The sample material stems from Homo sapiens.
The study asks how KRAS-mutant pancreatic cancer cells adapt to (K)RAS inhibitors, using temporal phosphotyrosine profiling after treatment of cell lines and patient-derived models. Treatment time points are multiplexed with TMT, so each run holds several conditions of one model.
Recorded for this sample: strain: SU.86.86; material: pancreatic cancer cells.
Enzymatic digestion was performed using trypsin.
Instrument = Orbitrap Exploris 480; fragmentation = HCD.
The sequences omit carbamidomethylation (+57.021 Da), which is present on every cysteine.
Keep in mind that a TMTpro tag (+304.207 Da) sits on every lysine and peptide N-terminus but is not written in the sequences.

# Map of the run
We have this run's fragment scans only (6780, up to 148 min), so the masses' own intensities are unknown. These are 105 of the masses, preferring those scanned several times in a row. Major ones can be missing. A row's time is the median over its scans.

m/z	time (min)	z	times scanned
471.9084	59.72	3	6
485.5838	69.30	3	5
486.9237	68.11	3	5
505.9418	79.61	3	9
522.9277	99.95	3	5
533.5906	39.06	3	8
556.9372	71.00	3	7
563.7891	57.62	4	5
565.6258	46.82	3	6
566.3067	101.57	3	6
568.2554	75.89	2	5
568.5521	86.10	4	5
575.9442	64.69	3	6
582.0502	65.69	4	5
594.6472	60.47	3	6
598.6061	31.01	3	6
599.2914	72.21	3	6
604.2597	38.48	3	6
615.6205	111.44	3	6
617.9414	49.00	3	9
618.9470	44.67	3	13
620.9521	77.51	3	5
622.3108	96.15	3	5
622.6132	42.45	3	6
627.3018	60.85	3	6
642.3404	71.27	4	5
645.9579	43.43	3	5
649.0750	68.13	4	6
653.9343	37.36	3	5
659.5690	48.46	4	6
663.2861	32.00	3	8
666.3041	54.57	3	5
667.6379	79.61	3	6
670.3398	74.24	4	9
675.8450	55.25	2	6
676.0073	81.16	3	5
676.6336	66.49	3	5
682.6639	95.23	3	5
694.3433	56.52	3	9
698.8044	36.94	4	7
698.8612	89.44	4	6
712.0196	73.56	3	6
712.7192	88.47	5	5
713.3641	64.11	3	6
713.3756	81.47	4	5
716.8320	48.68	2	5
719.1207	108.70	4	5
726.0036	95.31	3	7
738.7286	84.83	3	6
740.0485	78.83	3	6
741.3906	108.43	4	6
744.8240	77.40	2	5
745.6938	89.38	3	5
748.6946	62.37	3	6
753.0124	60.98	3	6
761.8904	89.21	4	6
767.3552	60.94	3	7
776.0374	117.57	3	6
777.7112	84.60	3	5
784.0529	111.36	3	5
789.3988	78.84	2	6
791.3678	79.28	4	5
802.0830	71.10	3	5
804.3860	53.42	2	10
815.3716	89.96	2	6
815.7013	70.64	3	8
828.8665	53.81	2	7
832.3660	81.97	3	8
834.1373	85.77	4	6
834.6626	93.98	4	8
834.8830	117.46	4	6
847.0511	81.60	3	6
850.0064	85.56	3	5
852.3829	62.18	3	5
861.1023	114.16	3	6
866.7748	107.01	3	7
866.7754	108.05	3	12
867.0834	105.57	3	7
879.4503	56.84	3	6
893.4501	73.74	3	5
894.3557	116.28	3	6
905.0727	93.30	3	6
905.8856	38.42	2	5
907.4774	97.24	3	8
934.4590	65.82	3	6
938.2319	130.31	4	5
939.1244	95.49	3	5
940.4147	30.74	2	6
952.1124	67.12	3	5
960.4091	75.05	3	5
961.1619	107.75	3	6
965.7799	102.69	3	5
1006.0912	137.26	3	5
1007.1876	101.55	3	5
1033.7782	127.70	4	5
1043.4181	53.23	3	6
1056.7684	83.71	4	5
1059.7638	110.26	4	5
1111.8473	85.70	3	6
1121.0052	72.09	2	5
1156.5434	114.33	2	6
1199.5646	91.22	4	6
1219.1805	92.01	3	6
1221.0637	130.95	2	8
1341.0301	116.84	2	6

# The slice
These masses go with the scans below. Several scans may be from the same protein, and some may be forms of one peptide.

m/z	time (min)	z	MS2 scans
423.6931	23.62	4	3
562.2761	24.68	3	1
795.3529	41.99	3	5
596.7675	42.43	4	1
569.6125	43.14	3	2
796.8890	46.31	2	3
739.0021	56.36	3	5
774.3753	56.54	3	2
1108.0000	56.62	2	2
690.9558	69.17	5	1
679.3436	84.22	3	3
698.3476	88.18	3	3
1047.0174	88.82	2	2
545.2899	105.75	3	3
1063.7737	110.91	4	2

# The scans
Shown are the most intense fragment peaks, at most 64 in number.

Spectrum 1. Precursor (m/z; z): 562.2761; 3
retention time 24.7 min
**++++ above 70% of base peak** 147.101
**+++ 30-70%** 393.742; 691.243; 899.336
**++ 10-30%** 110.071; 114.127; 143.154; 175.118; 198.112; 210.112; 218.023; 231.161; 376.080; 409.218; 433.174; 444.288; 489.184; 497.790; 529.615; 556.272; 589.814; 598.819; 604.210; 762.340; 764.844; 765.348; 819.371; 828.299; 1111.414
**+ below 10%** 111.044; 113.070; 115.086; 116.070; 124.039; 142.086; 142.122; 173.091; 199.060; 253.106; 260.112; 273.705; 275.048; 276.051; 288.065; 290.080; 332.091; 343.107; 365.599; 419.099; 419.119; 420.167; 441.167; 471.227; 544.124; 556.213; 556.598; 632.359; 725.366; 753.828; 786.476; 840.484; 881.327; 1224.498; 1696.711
Annotated peaks:
- 110.071: Imm-H
- 175.118: y1
- 231.161: b1^2
- 393.742: b4^2
- 441.167: y7-H2O^2
- 489.184: y3
- 497.790: b6^2
- 529.615: prec-H3PO4^3
- 556.213: y9^2
- 556.272: prec-H2O^3
- 556.598: prec-NH3^3
- 589.814: b8-H2O^2
- 598.819: b8^2
- 604.210: y4
- 691.243: y5
- 786.476: b4
- 828.299: y6
- 840.484: b5-NH3
- 881.327: y7-H2O
- 899.336: y7
- 1111.414: y9
- 1224.498: y10
Rank 1: RLPDAHSDY(+79.97)AR
Match probability: 0.99
Source protein: RNA-binding protein 14 (RBM14, Q96PK6)

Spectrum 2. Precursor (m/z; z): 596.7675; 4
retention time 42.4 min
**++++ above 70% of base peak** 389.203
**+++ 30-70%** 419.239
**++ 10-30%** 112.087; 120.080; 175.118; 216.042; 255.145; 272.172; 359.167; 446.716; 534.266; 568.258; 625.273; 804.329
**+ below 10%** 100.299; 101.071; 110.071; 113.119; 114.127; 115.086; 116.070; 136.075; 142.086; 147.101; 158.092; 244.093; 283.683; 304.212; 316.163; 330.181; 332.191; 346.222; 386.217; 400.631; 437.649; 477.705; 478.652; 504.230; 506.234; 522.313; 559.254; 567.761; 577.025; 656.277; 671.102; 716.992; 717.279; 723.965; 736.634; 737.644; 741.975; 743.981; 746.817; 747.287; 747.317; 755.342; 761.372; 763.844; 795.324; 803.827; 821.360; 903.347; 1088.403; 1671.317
Annotated peaks:
- 101.071: Imm-Q
- 112.087: Imm-R-NH3
- 120.080: Imm-F
- 136.075: Imm-Y
- 158.092: y1-NH3
- 175.118: y1
- 216.042: Imm-Y(ph)
- 244.093: internal DQ
- 255.145: y2-NH3
- 272.172: y2
- 332.191: b3^2
- 359.167: internal DSR
- 389.203: y6^2
- 419.239: y3
- 446.716: y7^2
- 504.230: y8^2
- 506.234: internal SRDF
- 534.266: y4
- 567.761: b6^2
- 568.258: y9^2
- 625.273: b7^2
- 746.817: b9^2
- 747.287: y11^2
- 747.317: b9^2 M+1
- 761.372: b4-NH3
- 795.324: b10-H2O^2
- 803.827: y12^2
- 804.329: b10^2
Rank 1: SRDDLY(+79.97)DQDDSRDFPR
Match probability: 0.99
Source protein: Lipolysis-stimulated lipoprotein receptor (LSR, Q86X29)

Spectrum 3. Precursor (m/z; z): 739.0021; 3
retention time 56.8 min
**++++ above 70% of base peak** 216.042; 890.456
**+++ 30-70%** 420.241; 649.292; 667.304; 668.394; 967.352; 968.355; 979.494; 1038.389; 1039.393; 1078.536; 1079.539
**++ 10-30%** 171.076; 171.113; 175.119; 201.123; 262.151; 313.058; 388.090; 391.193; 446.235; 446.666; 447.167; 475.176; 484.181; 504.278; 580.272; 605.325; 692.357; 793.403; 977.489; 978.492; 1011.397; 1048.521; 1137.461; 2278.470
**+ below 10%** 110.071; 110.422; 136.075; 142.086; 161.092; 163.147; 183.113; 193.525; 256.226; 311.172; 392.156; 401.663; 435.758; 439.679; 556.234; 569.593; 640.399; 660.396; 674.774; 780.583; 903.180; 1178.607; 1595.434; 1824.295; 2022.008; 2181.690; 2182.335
Annotated peaks:
- 136.075: Imm-Y
- 171.113: internal AV
- 175.119: y1
- 183.113: internal VT-H2O
- 201.123: internal VT
- 216.042: Imm-Y(ph)
- 262.151: y2
- 388.090: internal SY(+79.97)G
- 391.193: y3
- 420.241: b1
- 504.278: y4
- 580.272: b2
- 605.325: y5
- 649.292: b3-H2O
- 667.304: b3
- 692.357: y6
- 793.403: y7
- 890.456: y8
- 967.352: b5
- 968.355: b5 M+1
- 977.489: y9
- 978.492: y9 M+1
- 979.494: y9 M+2
- 1038.389: b6
- 1039.393: b6 M+1
- 1078.536: y10
- 1079.539: y10 M+1
- 1137.461: b7
Rank 1: DCSY(+79.97)GAVTSPTSTLESR
Match probability: 0.99
Source protein: Protein TANC2 (TANC2, Q9HCD6)

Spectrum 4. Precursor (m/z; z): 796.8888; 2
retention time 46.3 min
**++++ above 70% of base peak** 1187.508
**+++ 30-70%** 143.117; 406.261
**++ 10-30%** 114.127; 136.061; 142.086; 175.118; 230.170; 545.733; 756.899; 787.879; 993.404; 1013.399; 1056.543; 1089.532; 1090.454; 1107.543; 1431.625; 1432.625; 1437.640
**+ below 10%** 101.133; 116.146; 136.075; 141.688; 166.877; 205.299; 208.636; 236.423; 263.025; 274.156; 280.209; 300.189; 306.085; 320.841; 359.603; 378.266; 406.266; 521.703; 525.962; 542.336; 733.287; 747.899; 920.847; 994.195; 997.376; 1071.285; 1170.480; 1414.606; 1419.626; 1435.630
Annotated peaks:
- 136.075: Imm-Y
- 175.118: y1
- 378.266: a1
- 406.261: b1
- 545.733: y8^2
- 733.287: y5
- 747.899: prec-H3PO4^2
- 787.879: prec-H2O^2
- 993.404: y7
- 1090.454: y8
- 1170.480: y9-NH3
- 1187.508: y9
Rank 1: TPPPYSVY(+79.97)ER
Match probability: 0.95
Source protein: Dedicator of cytokinesis protein 4 (DOCK4, Q8N1I0)

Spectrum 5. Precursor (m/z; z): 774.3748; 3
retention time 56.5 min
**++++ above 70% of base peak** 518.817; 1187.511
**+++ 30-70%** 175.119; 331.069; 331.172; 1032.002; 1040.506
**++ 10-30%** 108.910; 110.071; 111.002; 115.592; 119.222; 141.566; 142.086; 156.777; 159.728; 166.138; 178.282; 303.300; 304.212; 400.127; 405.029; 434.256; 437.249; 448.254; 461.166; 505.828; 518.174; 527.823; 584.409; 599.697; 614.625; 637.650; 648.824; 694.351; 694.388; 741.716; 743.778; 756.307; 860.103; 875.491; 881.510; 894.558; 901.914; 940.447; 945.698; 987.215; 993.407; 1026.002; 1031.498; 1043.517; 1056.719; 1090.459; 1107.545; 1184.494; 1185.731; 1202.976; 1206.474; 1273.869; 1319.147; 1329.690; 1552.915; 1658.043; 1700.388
Against scan 4, the neutral mass is about 728.34 Da heavier. Shared peaks include that scan's y1, y7, y8 and y9.
Annotated peaks:
- 175.119: y1
- 434.256: b1
- 518.817: b4-H3PO4^2
- 741.716: prec-H3PO4^3
- 993.407: y7
- 1090.459: y8
- 1187.511: y9
Rank 1: ESKT(+79.97)PPPY(+79.97)SVYER
Match probability: 0.55
Other candidates: ESKT(+79.97)PPPYSVY(+79.97)ER, 0.25; another sequence or form, 0.20
Same sequence; the site is what is uncertain.
Source protein: Dedicator of cytokinesis protein 4 (DOCK4, Q8N1I0)

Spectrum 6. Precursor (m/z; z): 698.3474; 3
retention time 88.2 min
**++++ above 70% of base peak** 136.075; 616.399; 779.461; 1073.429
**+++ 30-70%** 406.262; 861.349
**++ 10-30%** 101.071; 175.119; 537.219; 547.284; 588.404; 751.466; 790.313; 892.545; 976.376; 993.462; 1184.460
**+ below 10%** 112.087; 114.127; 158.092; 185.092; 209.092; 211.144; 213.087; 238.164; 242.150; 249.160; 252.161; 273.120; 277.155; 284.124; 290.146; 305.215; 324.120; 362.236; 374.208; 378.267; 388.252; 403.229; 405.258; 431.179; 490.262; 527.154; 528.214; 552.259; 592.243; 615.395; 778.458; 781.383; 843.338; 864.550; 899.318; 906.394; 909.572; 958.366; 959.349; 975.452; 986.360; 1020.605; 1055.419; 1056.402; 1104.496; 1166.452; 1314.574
Annotated peaks:
- 101.071: Imm-Q
- 112.087: Imm-R-NH3
- 136.075: Imm-Y
- 158.092: y1-NH3
- 175.119: y1
- 185.092: internal PD-CO
- 211.144: internal PL
- 213.087: internal PD
- 242.150: internal LQ
- 249.160: internal LY-CO
- 273.120: y2-NH3
- 277.155: internal LY
- 284.124: internal PDA
- 290.146: y2
- 305.215: whole tag
- 374.208: internal PLY
- 378.267: a1
- 403.229: y3
- 406.262: b1
- 431.179: y7^2
- 490.262: y4
- 527.154: internal PDAY(+79.97)
- 528.214: y9-H2O^2
- 537.219: y9^2
- 547.284: y5
- 588.404: a3
- 592.243: y10-H2O^2
- 616.399: b3
- 751.466: a4
- 779.461: b4
- 790.313: y6
- 843.338: y7-H2O
- 861.349: y7
- 864.550: a5
- 892.545: b5
- 958.366: y8-H2O
- 959.349: y8-NH3
- 976.376: y8
- 1020.605: b6
- 1055.419: y9-H2O
- 1056.402: y9-NH3
- 1073.429: y9
- 1184.460: y10-NH3
- 1314.574: y11
Rank 1: TPLYLQPDAY(+79.97)GSLDR
Match probability: 0.99
Source protein: RelA-associated inhibitor (PPP1R13L, Q8WUF5)

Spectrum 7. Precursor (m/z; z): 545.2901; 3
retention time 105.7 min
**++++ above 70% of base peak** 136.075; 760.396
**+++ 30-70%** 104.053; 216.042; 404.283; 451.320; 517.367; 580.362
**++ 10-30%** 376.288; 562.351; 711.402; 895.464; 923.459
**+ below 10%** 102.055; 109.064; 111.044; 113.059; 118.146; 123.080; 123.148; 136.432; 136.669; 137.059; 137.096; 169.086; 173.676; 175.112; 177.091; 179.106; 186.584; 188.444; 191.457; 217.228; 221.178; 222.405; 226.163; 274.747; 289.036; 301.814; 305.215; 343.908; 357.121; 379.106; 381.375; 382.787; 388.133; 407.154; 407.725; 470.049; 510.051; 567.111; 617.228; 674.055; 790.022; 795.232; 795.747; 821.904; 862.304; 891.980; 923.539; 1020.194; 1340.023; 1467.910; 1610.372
Annotated peaks:
- 102.055: Imm-E
- 104.053: Imm-M
- 136.075: Imm-Y
- 216.042: Imm-Y(ph)
- 226.163: y1^2
- 305.215: whole tag
- 357.121: internal LY(+79.97)
- 376.288: a1
- 404.283: b1
- 451.320: y1
- 517.367: b2
- 562.351: y2-H2O
- 580.362: y2
- 711.402: y3
- 760.396: b3
- 895.464: a4
- 923.459: b4
Rank 1: VLY(+79.97)YMEK
Match probability: 0.98
Source protein: Lipolysis-stimulated lipoprotein receptor (LSR, Q86X29)

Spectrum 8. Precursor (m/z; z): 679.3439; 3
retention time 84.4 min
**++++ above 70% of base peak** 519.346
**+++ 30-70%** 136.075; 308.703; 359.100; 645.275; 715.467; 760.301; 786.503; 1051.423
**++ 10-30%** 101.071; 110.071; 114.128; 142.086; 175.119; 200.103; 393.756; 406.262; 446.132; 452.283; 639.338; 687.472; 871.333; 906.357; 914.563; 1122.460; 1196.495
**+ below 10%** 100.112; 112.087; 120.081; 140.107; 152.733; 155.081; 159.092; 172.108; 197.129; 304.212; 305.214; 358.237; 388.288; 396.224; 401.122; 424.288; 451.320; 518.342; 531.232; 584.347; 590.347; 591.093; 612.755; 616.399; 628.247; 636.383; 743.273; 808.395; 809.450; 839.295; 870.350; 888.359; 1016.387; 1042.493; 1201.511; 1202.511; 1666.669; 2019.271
Annotated peaks:
- 101.071: Imm-Q
- 112.087: Imm-R-NH3
- 136.075: Imm-Y
- 172.108: internal AQ-CO
- 175.119: y1
- 197.129: internal PV
- 200.103: internal AQ
- 305.214: whole tag
- 396.224: internal PVAQ
- 401.122: y2-NH3
- 406.262: b1
- 519.346: b2
- 531.232: y3
- 616.399: b3
- 628.247: y4-NH3
- 645.275: y4
- 687.472: a4
- 715.467: b4
- 743.273: y5-NH3
- 760.301: y5
- 786.503: b5
- 870.350: y6-H2O
- 871.333: y6-NH3
- 888.359: y6
- 914.563: b6
- 1051.423: y7
- 1122.460: y8
Rank 1: TLPVAQAYQDNLY(+79.97)R
Match probability: 0.99
Source protein: Protein TANC2 (TANC2, Q9HCD6)

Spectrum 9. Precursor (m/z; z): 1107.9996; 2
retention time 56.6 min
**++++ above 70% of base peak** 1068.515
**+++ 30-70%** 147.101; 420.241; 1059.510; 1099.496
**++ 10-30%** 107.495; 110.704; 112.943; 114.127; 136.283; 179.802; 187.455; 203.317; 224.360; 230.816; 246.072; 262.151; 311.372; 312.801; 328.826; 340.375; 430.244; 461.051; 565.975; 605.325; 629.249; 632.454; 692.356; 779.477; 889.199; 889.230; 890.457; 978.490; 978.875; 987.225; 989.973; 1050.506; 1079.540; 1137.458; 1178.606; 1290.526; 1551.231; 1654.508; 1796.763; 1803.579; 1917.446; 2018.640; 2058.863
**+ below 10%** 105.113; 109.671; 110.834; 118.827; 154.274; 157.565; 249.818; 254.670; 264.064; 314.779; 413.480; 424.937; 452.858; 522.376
The same neutral mass as scan 3, in a different charge state and at about the same time. Recurring here: scan 3's b1, b7, y2, y5, y6 and y8.
Annotated peaks:
- 262.151: y2
- 420.241: b1
- 605.325: y5
- 692.356: y6
- 890.457: y8
- 1137.458: b7
Rank 1: DCSY(+79.97)GAVTSPTSTLESR
Match probability: 0.85
Other candidates: another sequence or form, 0.15
Source protein: Protein TANC2 (TANC2, Q9HCD6)

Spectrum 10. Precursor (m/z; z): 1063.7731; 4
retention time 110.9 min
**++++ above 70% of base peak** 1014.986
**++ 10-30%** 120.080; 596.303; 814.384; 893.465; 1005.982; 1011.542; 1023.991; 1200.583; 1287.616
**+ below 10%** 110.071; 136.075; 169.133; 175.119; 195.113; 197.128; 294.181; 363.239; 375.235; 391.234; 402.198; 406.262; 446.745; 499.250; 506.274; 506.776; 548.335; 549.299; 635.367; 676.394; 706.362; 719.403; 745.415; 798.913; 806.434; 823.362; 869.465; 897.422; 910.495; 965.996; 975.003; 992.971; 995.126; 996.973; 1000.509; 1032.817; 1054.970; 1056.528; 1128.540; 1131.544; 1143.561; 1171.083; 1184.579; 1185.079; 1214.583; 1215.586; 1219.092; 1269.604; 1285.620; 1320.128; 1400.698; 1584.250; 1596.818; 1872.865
Annotated peaks:
- 110.071: Imm-H
- 120.080: Imm-F
- 136.075: Imm-Y
- 175.119: y1
- 375.235: y3
- 402.198: internal SVQS
- 548.335: b3
- 549.299: y5
- 676.394: b4
- 719.403: y7
- 745.415: b5-H2O
- 798.913: y16^2
- 806.434: y8
- 893.465: y9
- 910.495: b6
- 1011.542: b7
- 1056.528: y10
- 1143.561: y11
- 1184.579: b19^2
- 1185.079: b19^2 M+1
- 1200.583: y12
- 1219.092: b20-H2O^2
- 1269.604: y13-H2O
- 1287.616: y13
- 1320.128: b22-NH3^2
- 1400.698: y14
- 1596.818: y16
Rank 1: GSVQSFTPSPVEYHS(+79.97)PGLISNSPVLSGSYSSGISSLSR
Match probability: 0.30
Other candidates: GSVQSFTPS(+79.97)PVEYHSPGLISNSPVLSGSYSSGISSLSR, 0.25; GSVQSFTPSPVEY(+79.97)HSPGLISNSPVLSGSYSSGISSLSR, 0.20; GSVQSFTPSPVEYHSPGLISNS(+79.97)PVLSGSYSSGISSLSR, 0.10; another sequence or form, 0.15
Same sequence; the site is what is uncertain.
Source protein: Dedicator of cytokinesis protein 4 (DOCK4, Q8N1I0)

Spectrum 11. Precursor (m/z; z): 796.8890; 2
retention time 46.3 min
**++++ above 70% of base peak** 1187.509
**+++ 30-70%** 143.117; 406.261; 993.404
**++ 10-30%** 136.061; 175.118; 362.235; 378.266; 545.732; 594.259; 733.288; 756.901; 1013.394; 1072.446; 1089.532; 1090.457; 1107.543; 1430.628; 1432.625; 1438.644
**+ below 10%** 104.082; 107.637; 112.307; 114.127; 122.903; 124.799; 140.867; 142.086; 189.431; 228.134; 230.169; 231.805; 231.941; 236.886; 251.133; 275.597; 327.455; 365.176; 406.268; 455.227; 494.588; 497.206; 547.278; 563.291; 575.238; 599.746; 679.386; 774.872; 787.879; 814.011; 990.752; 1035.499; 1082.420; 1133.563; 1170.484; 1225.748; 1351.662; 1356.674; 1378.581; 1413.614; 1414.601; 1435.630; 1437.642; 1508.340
Same precursor as scan 4 and at about the same time. Shared peaks include that scan's b1, y1, y5, y7, y8, y8^2 and y9.
Annotated peaks:
- 175.118: y1
- 378.266: a1
- 406.261: b1
- 455.227: internal PPPY
- 497.206: y7^2
- 545.732: y8^2
- 594.259: y9^2
- 733.288: y5
- 787.879: prec-H2O^2
- 993.404: y7
- 1072.446: y8-H2O
- 1090.457: y8
- 1170.484: y9-NH3
- 1187.509: y9
Rank 1: TPPPYSVY(+79.97)ER
Match probability: 0.95
Source protein: Dedicator of cytokinesis protein 4 (DOCK4, Q8N1I0)

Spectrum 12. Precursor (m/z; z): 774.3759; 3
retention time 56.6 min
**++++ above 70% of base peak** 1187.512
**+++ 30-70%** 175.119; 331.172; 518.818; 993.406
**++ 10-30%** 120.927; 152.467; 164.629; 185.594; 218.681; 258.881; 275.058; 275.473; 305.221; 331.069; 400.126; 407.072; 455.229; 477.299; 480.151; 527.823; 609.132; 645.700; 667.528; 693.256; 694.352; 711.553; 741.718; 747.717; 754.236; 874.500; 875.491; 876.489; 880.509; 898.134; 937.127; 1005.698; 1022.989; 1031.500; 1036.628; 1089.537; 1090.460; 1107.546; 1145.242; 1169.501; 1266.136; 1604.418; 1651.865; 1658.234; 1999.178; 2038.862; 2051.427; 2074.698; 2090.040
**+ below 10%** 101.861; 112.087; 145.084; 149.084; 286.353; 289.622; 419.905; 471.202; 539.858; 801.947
Compared with scan 11, this peptide measures about 728.34 Da heavier. Recurring here: scan 11's y1, y7, y8 and y9.
Annotated peaks:
- 112.087: Imm-R-NH3
- 175.119: y1
- 477.299: b3^2
- 518.818: b4-H3PO4^2
- 741.718: prec-H3PO4^3
- 993.406: y7
- 1036.628: b4-H3PO4
- 1090.460: y8
- 1169.501: y9-H2O
- 1187.512: y9
Rank 1: ESKT(+79.97)PPPY(+79.97)SVYER
Match probability: 0.55
Other candidates: ESKT(+79.97)PPPYSVY(+79.97)ER, 0.30
Same sequence; the site is what is uncertain.
Source protein: Dedicator of cytokinesis protein 4 (DOCK4, Q8N1I0)

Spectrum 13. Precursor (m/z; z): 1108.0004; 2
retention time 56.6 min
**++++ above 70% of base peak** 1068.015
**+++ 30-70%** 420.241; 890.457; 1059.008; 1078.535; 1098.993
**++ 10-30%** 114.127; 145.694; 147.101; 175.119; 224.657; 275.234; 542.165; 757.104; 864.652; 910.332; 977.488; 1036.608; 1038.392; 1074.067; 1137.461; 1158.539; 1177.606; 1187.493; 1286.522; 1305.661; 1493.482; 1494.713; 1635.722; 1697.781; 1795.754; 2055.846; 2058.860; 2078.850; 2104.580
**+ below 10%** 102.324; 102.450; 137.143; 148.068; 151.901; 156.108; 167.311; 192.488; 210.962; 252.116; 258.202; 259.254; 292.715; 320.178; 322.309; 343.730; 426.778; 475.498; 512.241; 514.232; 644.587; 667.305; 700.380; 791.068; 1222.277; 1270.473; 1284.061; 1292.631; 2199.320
The same precursor as scan 9 and at about the same time. The peaks in common include that scan's b1, b7 and y8.
Annotated peaks:
- 175.119: y1
- 420.241: b1
- 667.305: b3
- 890.457: y8
- 910.332: b4
- 977.488: y9
- 1038.392: b6
- 1059.008: prec-H3PO4^2
- 1078.535: y10
- 1098.993: prec-H2O^2
- 1137.461: b7
- 1177.606: y11
- 1305.661: y13
- 1635.722: y15
- 1795.754: y16
Rank 1: DCSY(+79.97)GAVTSPTSTLESR
Match probability: 0.99
Source protein: Protein TANC2 (TANC2, Q9HCD6)

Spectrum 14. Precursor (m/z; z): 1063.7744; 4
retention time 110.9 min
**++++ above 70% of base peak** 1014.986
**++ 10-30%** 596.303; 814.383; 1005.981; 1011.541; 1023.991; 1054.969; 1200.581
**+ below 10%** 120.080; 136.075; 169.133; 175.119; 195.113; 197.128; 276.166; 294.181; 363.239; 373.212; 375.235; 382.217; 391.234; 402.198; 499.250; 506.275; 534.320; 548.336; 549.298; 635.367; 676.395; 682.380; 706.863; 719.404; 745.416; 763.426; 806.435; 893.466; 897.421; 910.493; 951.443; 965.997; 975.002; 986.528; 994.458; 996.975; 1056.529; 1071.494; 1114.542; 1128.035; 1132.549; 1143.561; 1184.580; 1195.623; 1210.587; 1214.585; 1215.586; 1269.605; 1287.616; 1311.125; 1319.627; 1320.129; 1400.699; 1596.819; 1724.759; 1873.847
Annotated peaks:
- 120.080: Imm-F
- 136.075: Imm-Y
- 175.119: y1
- 375.235: y3
- 402.198: internal SVQS
- 548.336: b3
- 549.298: y5
- 676.395: b4
- 719.404: y7
- 745.416: b5-H2O
- 763.426: b5
- 806.435: y8
- 893.466: y9
- 910.493: b6
- 994.458: b15^2
- 1011.541: b7
- 1056.529: y10
- 1071.494: b17^2
- 1128.035: b18^2
- 1143.561: y11
- 1184.580: b19^2
- 1195.623: b9
- 1200.581: y12
- 1269.605: y13-H2O
- 1287.616: y13
- 1319.627: b22-H2O^2
- 1320.129: b22-NH3^2
- 1400.699: y14
- 1596.819: y16
Rank 1: GSVQSFTPSPVEY(+79.97)HSPGLISNSPVLSGSYSSGISSLSR
Match probability: 0.80
Other candidates: GSVQSFTPSPVEYHS(+79.97)PGLISNSPVLSGSYSSGISSLSR, 0.15
Same sequence; the site is what is uncertain.
Source protein: Dedicator of cytokinesis protein 4 (DOCK4, Q8N1I0)

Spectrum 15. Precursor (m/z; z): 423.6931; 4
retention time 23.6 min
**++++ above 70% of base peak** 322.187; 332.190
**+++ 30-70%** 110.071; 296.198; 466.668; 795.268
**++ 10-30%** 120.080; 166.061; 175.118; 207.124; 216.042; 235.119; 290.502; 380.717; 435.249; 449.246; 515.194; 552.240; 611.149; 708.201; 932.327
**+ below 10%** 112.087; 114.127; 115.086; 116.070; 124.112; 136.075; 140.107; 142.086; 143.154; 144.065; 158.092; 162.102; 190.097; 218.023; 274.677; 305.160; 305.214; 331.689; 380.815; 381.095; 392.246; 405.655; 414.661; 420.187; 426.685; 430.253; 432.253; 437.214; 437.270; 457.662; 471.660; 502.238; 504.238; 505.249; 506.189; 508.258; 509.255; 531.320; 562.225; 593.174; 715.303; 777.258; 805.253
Annotated peaks:
- 110.071: Imm-H
- 112.087: Imm-R-NH3
- 120.080: Imm-F
- 136.075: Imm-Y
- 158.092: y1-NH3
- 175.118: y1
- 207.124: internal PH-CO
- 216.042: Imm-Y(ph)
- 235.119: internal PH
- 274.677: b2^2
- 305.160: y2-NH3
- 305.214: whole tag
- 322.187: y2
- 332.190: b3^2
- 380.717: b4^2
- 381.095: internal HY(+79.97)
- 392.246: b1
- 420.187: y3-NH3
- 437.214: y3
- 449.246: b5^2
- 457.662: y6-H2O^2
- 466.668: y6^2
- 506.189: y7-H2O^2
- 515.194: y7^2
- 531.320: b2-NH3
- 552.240: y4
- 593.174: internal DPHY(+79.97)
- 611.149: internal HY(+79.97)DD
- 708.201: internal PHY(+79.97)DD
- 777.258: y5-H2O
- 795.268: y5
- 932.327: y6
Rank 1: SRDPHY(+79.97)DDFR
Match probability: 0.99
Source protein: Lipolysis-stimulated lipoprotein receptor (LSR, Q86X29)

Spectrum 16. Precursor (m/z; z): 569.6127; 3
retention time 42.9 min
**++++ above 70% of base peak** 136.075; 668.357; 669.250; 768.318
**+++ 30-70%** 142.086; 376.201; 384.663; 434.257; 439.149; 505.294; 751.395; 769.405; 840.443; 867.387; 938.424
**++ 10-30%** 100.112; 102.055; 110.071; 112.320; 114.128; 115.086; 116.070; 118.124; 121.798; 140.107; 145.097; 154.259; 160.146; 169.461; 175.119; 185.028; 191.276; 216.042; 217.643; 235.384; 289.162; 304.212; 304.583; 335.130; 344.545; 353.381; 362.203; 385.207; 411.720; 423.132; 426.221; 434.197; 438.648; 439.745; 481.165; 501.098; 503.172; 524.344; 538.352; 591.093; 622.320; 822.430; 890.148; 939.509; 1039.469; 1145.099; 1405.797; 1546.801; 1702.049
Annotated peaks:
- 102.055: Imm-E
- 110.071: Imm-H
- 136.075: Imm-Y
- 175.119: y1
- 216.042: Imm-Y(ph)
- 289.162: y2
- 335.130: y4^2
- 384.663: y5^2
- 426.221: y3
- 434.197: y6^2
- 434.257: b1
- 505.294: b2
- 668.357: b3
- 669.250: y4
- 751.395: b4-H2O
- 768.318: y5
- 769.405: b4
- 822.430: b5-H2O
- 840.443: b5
- 867.387: y6
- 938.424: y7
- 939.509: b6
- 1039.469: y8
Rank 1: EAYTAVVY(+79.97)HNR
Match probability: 0.99
Source protein: Dedicator of cytokinesis protein 7 (DOCK7, Q96N67)

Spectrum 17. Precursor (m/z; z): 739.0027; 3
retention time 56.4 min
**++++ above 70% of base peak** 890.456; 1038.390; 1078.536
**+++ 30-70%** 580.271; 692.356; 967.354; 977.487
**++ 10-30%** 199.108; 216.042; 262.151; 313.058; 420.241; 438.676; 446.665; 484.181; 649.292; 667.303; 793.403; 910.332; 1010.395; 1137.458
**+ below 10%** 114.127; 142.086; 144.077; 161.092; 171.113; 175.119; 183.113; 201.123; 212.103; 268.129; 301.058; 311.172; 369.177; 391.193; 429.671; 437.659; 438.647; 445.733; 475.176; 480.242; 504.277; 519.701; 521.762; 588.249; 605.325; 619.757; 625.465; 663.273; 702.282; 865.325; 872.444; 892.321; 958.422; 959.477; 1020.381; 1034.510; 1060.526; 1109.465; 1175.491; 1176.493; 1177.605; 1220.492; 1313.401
The same neutral mass as scan 13, in a different charge state and at about the same time. Recurring here: scan 13's b4, b6, b7, y1, y8, y9, y10 and y11.
Annotated peaks:
- 171.113: internal AV
- 175.119: y1
- 183.113: internal VT-H2O
- 199.108: internal PT
- 201.123: internal VT
- 216.042: Imm-Y(ph)
- 262.151: y2
- 301.058: internal Y(+79.97)G
- 391.193: y3
- 420.241: b1
- 445.733: y8^2
- 480.242: y9-H2O^2
- 504.277: y4
- 580.271: b2
- 605.325: y5
- 649.292: b3-H2O
- 667.303: b3
- 692.356: y6
- 793.403: y7
- 872.444: y8-H2O
- 890.456: y8
- 892.321: b4-H2O
- 910.332: b4
- 959.477: y9-H2O
- 967.354: b5
- 977.487: y9
- 1010.395: a6
- 1020.381: b6-H2O
- 1038.390: b6
- 1060.526: y10-H2O
- 1078.536: y10
- 1109.465: a7
- 1137.458: b7
- 1177.605: y11
- 1220.492: b8-H2O
Rank 1: DCSY(+79.97)GAVTSPTSTLESR
Match probability: 0.99
Source protein: Protein TANC2 (TANC2, Q9HCD6)

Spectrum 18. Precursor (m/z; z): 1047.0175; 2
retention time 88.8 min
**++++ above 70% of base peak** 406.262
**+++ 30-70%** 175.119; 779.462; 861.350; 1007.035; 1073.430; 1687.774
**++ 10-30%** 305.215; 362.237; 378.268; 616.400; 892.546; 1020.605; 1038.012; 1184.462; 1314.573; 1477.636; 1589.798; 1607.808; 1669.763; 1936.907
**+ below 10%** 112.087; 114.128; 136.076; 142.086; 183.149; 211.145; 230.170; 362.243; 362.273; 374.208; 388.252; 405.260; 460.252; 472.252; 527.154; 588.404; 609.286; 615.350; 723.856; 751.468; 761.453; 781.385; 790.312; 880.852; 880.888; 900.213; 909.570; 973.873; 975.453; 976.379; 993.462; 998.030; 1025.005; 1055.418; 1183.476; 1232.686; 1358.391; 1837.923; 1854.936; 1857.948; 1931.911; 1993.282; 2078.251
The same neutral mass as scan 6, in a different charge state. The peaks in common include scan 6's b5, b6, y1, y6, y7, y8, y9 and y11.
Annotated peaks:
- 112.087: Imm-R-NH3
- 136.076: Imm-Y
- 175.119: y1
- 183.149: internal PL-CO
- 211.145: internal PL
- 305.215: whole tag
- 374.208: internal PLY
- 378.268: a1
- 406.262: b1
- 472.252: y4-H2O
- 527.154: internal PDAY(+79.97)
- 588.404: a3
- 615.350: internal PLYLQ
- 616.400: b3
- 751.468: a4
- 761.453: b4-H2O
- 779.462: b4
- 790.312: y6
- 861.350: y7
- 892.546: b5
- 976.379: y8
- 998.030: prec-H3PO4^2
- 1020.605: b6
- 1038.012: prec-H2O^2
- 1055.418: y9-H2O
- 1073.430: y9
- 1183.476: y10-H2O
- 1184.462: y10-NH3
- 1232.686: b8
- 1314.573: y11
- 1477.636: y12
- 1669.763: y14-H2O
- 1687.774: y14
Rank 1: TPLYLQPDAY(+79.97)GSLDR
Match probability: 0.98
Source protein: RelA-associated inhibitor (PPP1R13L, Q8WUF5)

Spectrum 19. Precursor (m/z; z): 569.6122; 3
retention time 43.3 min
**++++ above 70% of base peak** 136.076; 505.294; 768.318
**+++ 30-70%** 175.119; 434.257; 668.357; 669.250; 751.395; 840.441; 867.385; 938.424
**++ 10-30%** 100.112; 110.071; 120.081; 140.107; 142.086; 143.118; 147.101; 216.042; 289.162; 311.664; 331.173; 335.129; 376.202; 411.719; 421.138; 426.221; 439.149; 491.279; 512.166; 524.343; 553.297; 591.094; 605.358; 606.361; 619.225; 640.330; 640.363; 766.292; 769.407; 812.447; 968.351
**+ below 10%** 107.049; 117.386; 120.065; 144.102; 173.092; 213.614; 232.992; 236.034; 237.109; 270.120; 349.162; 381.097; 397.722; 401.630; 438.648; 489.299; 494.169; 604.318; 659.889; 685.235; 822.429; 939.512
The same precursor as scan 16 and at about the same time. Recurring here: scan 16's y1, y2, y3, y4, y4^2, y5, y6 and y7.
Annotated peaks:
- 110.071: Imm-H
- 136.076: Imm-Y
- 173.092: internal TA
- 175.119: y1
- 213.614: y3^2
- 216.042: Imm-Y(ph)
- 289.162: y2
- 335.129: y4^2
- 381.097: internal Y(+79.97)H
- 426.221: y3
- 434.257: b1
- 505.294: b2
- 640.363: a3
- 668.357: b3
- 669.250: y4
- 751.395: b4-H2O
- 768.318: y5
- 769.407: b4
- 812.447: a5
- 822.429: b5-H2O
- 840.441: b5
- 867.385: y6
- 938.424: y7
- 939.512: b6
Rank 1: EAYTAVVY(+79.97)HNR
Match probability: 0.99
Source protein: Dedicator of cytokinesis protein 7 (DOCK7, Q96N67)

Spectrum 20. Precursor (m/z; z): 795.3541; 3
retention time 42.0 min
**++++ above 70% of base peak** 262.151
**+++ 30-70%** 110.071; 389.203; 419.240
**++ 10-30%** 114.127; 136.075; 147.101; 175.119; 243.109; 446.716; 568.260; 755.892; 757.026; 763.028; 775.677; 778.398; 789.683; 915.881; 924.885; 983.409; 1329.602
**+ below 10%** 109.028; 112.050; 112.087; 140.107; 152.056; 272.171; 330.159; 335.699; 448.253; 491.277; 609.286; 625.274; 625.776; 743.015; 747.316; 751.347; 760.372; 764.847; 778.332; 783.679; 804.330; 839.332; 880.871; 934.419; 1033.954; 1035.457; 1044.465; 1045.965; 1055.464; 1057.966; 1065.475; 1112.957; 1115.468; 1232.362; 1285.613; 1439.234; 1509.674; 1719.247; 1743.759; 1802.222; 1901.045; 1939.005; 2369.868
The same neutral mass as scan 2, in a different charge state and at about the same time. Recurring here: scan 2's b7^2, b10^2, y1, y2, y3, y6^2, y7^2 and y9^2.
Annotated peaks:
- 112.087: Imm-R-NH3
- 136.075: Imm-Y
- 175.119: y1
- 272.171: y2
- 389.203: y6^2
- 419.240: y3
- 446.716: y7^2
- 568.260: y9^2
- 625.274: b7^2
- 625.776: y10^2
- 760.372: y6-NH3
- 778.398: b4
- 789.683: prec-NH3^3
- 804.330: b10^2
- 839.332: b11-NH3^2
- 983.409: b13^2
Rank 1: SRDDLY(+79.97)DQDDSRDFPR
Match probability: 0.98
Source protein: Lipolysis-stimulated lipoprotein receptor (LSR, Q86X29)

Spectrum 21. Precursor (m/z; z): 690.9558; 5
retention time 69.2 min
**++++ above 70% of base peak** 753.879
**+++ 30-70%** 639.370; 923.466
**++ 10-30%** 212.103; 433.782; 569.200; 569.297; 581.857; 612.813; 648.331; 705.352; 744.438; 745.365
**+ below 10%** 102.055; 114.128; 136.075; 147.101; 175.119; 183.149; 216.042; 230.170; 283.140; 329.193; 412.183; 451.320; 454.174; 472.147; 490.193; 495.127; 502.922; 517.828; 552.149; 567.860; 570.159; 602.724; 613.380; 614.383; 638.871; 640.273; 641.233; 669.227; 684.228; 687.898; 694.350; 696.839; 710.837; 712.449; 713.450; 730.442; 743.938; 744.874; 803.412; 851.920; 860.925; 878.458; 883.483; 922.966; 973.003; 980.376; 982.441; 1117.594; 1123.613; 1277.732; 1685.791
Annotated peaks:
- 102.055: Imm-E
- 136.075: Imm-Y
- 175.119: y1
- 212.103: internal PN
- 216.042: Imm-Y(ph)
- 283.140: internal PNA
- 329.193: y3
- 412.183: internal PAQD
- 433.782: b2^2
- 454.174: internal PLY(+79.97)
- 472.147: internal LY(+79.97)D
- 502.922: y16^3
- 517.828: b4^2
- 569.200: internal DPLY(+79.97)
- 569.297: y12^2
- 581.857: b5^2
- 612.813: y13^2
- 639.370: b6^2
- 648.331: y14^2
- 687.898: b7^2
- 696.839: y15-NH3^2
- 705.352: y15^2
- 744.438: b8^2
- 744.874: y16-H2O^2
- 745.365: y16-NH3^2
- 753.879: y16^2
- 803.412: y17^2
- 851.920: y18-H2O^2
- 860.925: y18^2
- 878.458: y9-NH3
- 923.466: b10^2
- 973.003: b11^2
- 982.441: y19^2
- 1277.732: b6
Rank 1: EKPAQDPLY(+79.97)DVPNASGGQAGGPQRPGR
Match probability: 0.99
Source protein: Ras and Rab interactor 1 (RIN1, Q13671)

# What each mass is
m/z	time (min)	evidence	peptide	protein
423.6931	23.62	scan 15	SRDPHY(+79.97)DDFR	LSR
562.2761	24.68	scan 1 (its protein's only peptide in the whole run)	RLPDAHSDY(+79.97)AR	RBM14 (rests on one peptide)
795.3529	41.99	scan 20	SRDDLY(+79.97)DQDDSRDFPR	LSR
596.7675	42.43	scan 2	SRDDLY(+79.97)DQDDSRDFPR	LSR
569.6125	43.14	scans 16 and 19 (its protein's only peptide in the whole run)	EAYTAVVY(+79.97)HNR	DOCK7 (rests on one peptide)
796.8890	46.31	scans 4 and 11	TPPPYSVY(+79.97)ER	DOCK4
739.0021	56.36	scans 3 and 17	DCSY(+79.97)GAVTSPTSTLESR	TANC2
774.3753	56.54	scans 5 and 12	ESKT(+79.97)PPPY(+79.97)SVYER (site uncertain)	DOCK4
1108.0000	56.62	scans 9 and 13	DCSY(+79.97)GAVTSPTSTLESR	TANC2
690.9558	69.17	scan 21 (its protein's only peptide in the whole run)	EKPAQDPLY(+79.97)DVPNASGGQAGGPQRPGR	RIN1 (rests on one peptide)
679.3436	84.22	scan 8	TLPVAQAYQDNLY(+79.97)R	TANC2
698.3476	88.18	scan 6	TPLYLQPDAY(+79.97)GSLDR	PPP1R13L
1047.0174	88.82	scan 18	TPLYLQPDAY(+79.97)GSLDR	PPP1R13L
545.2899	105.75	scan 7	VLY(+79.97)YMEK	LSR
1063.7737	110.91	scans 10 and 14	GSVQSFTPSPVEY(+79.97)HSPGLISNSPVLSGSYSSGISSLSR (site uncertain)	DOCK4

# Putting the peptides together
- Scans 2, 7, 15 and 20: 3 peptides of Lipolysis-stimulated lipoprotein receptor (LSR, Q86X29). These scans cover residues 404-410 and 530-555 of its 649 residues.
- Scans 3, 8, 9, 13 and 17: 2 peptides of Protein TANC2 (TANC2, Q9HCD6). These scans cover residues 161-177 and 1952-1965 of its 1990 residues.
- Scans 4, 5, 10, 11, 12 and 14: 3 peptides of Dedicator of cytokinesis protein 4 (DOCK4, Q8N1I0). These scans cover residues 1819-1856 and 1896-1908 of its 1966 residues.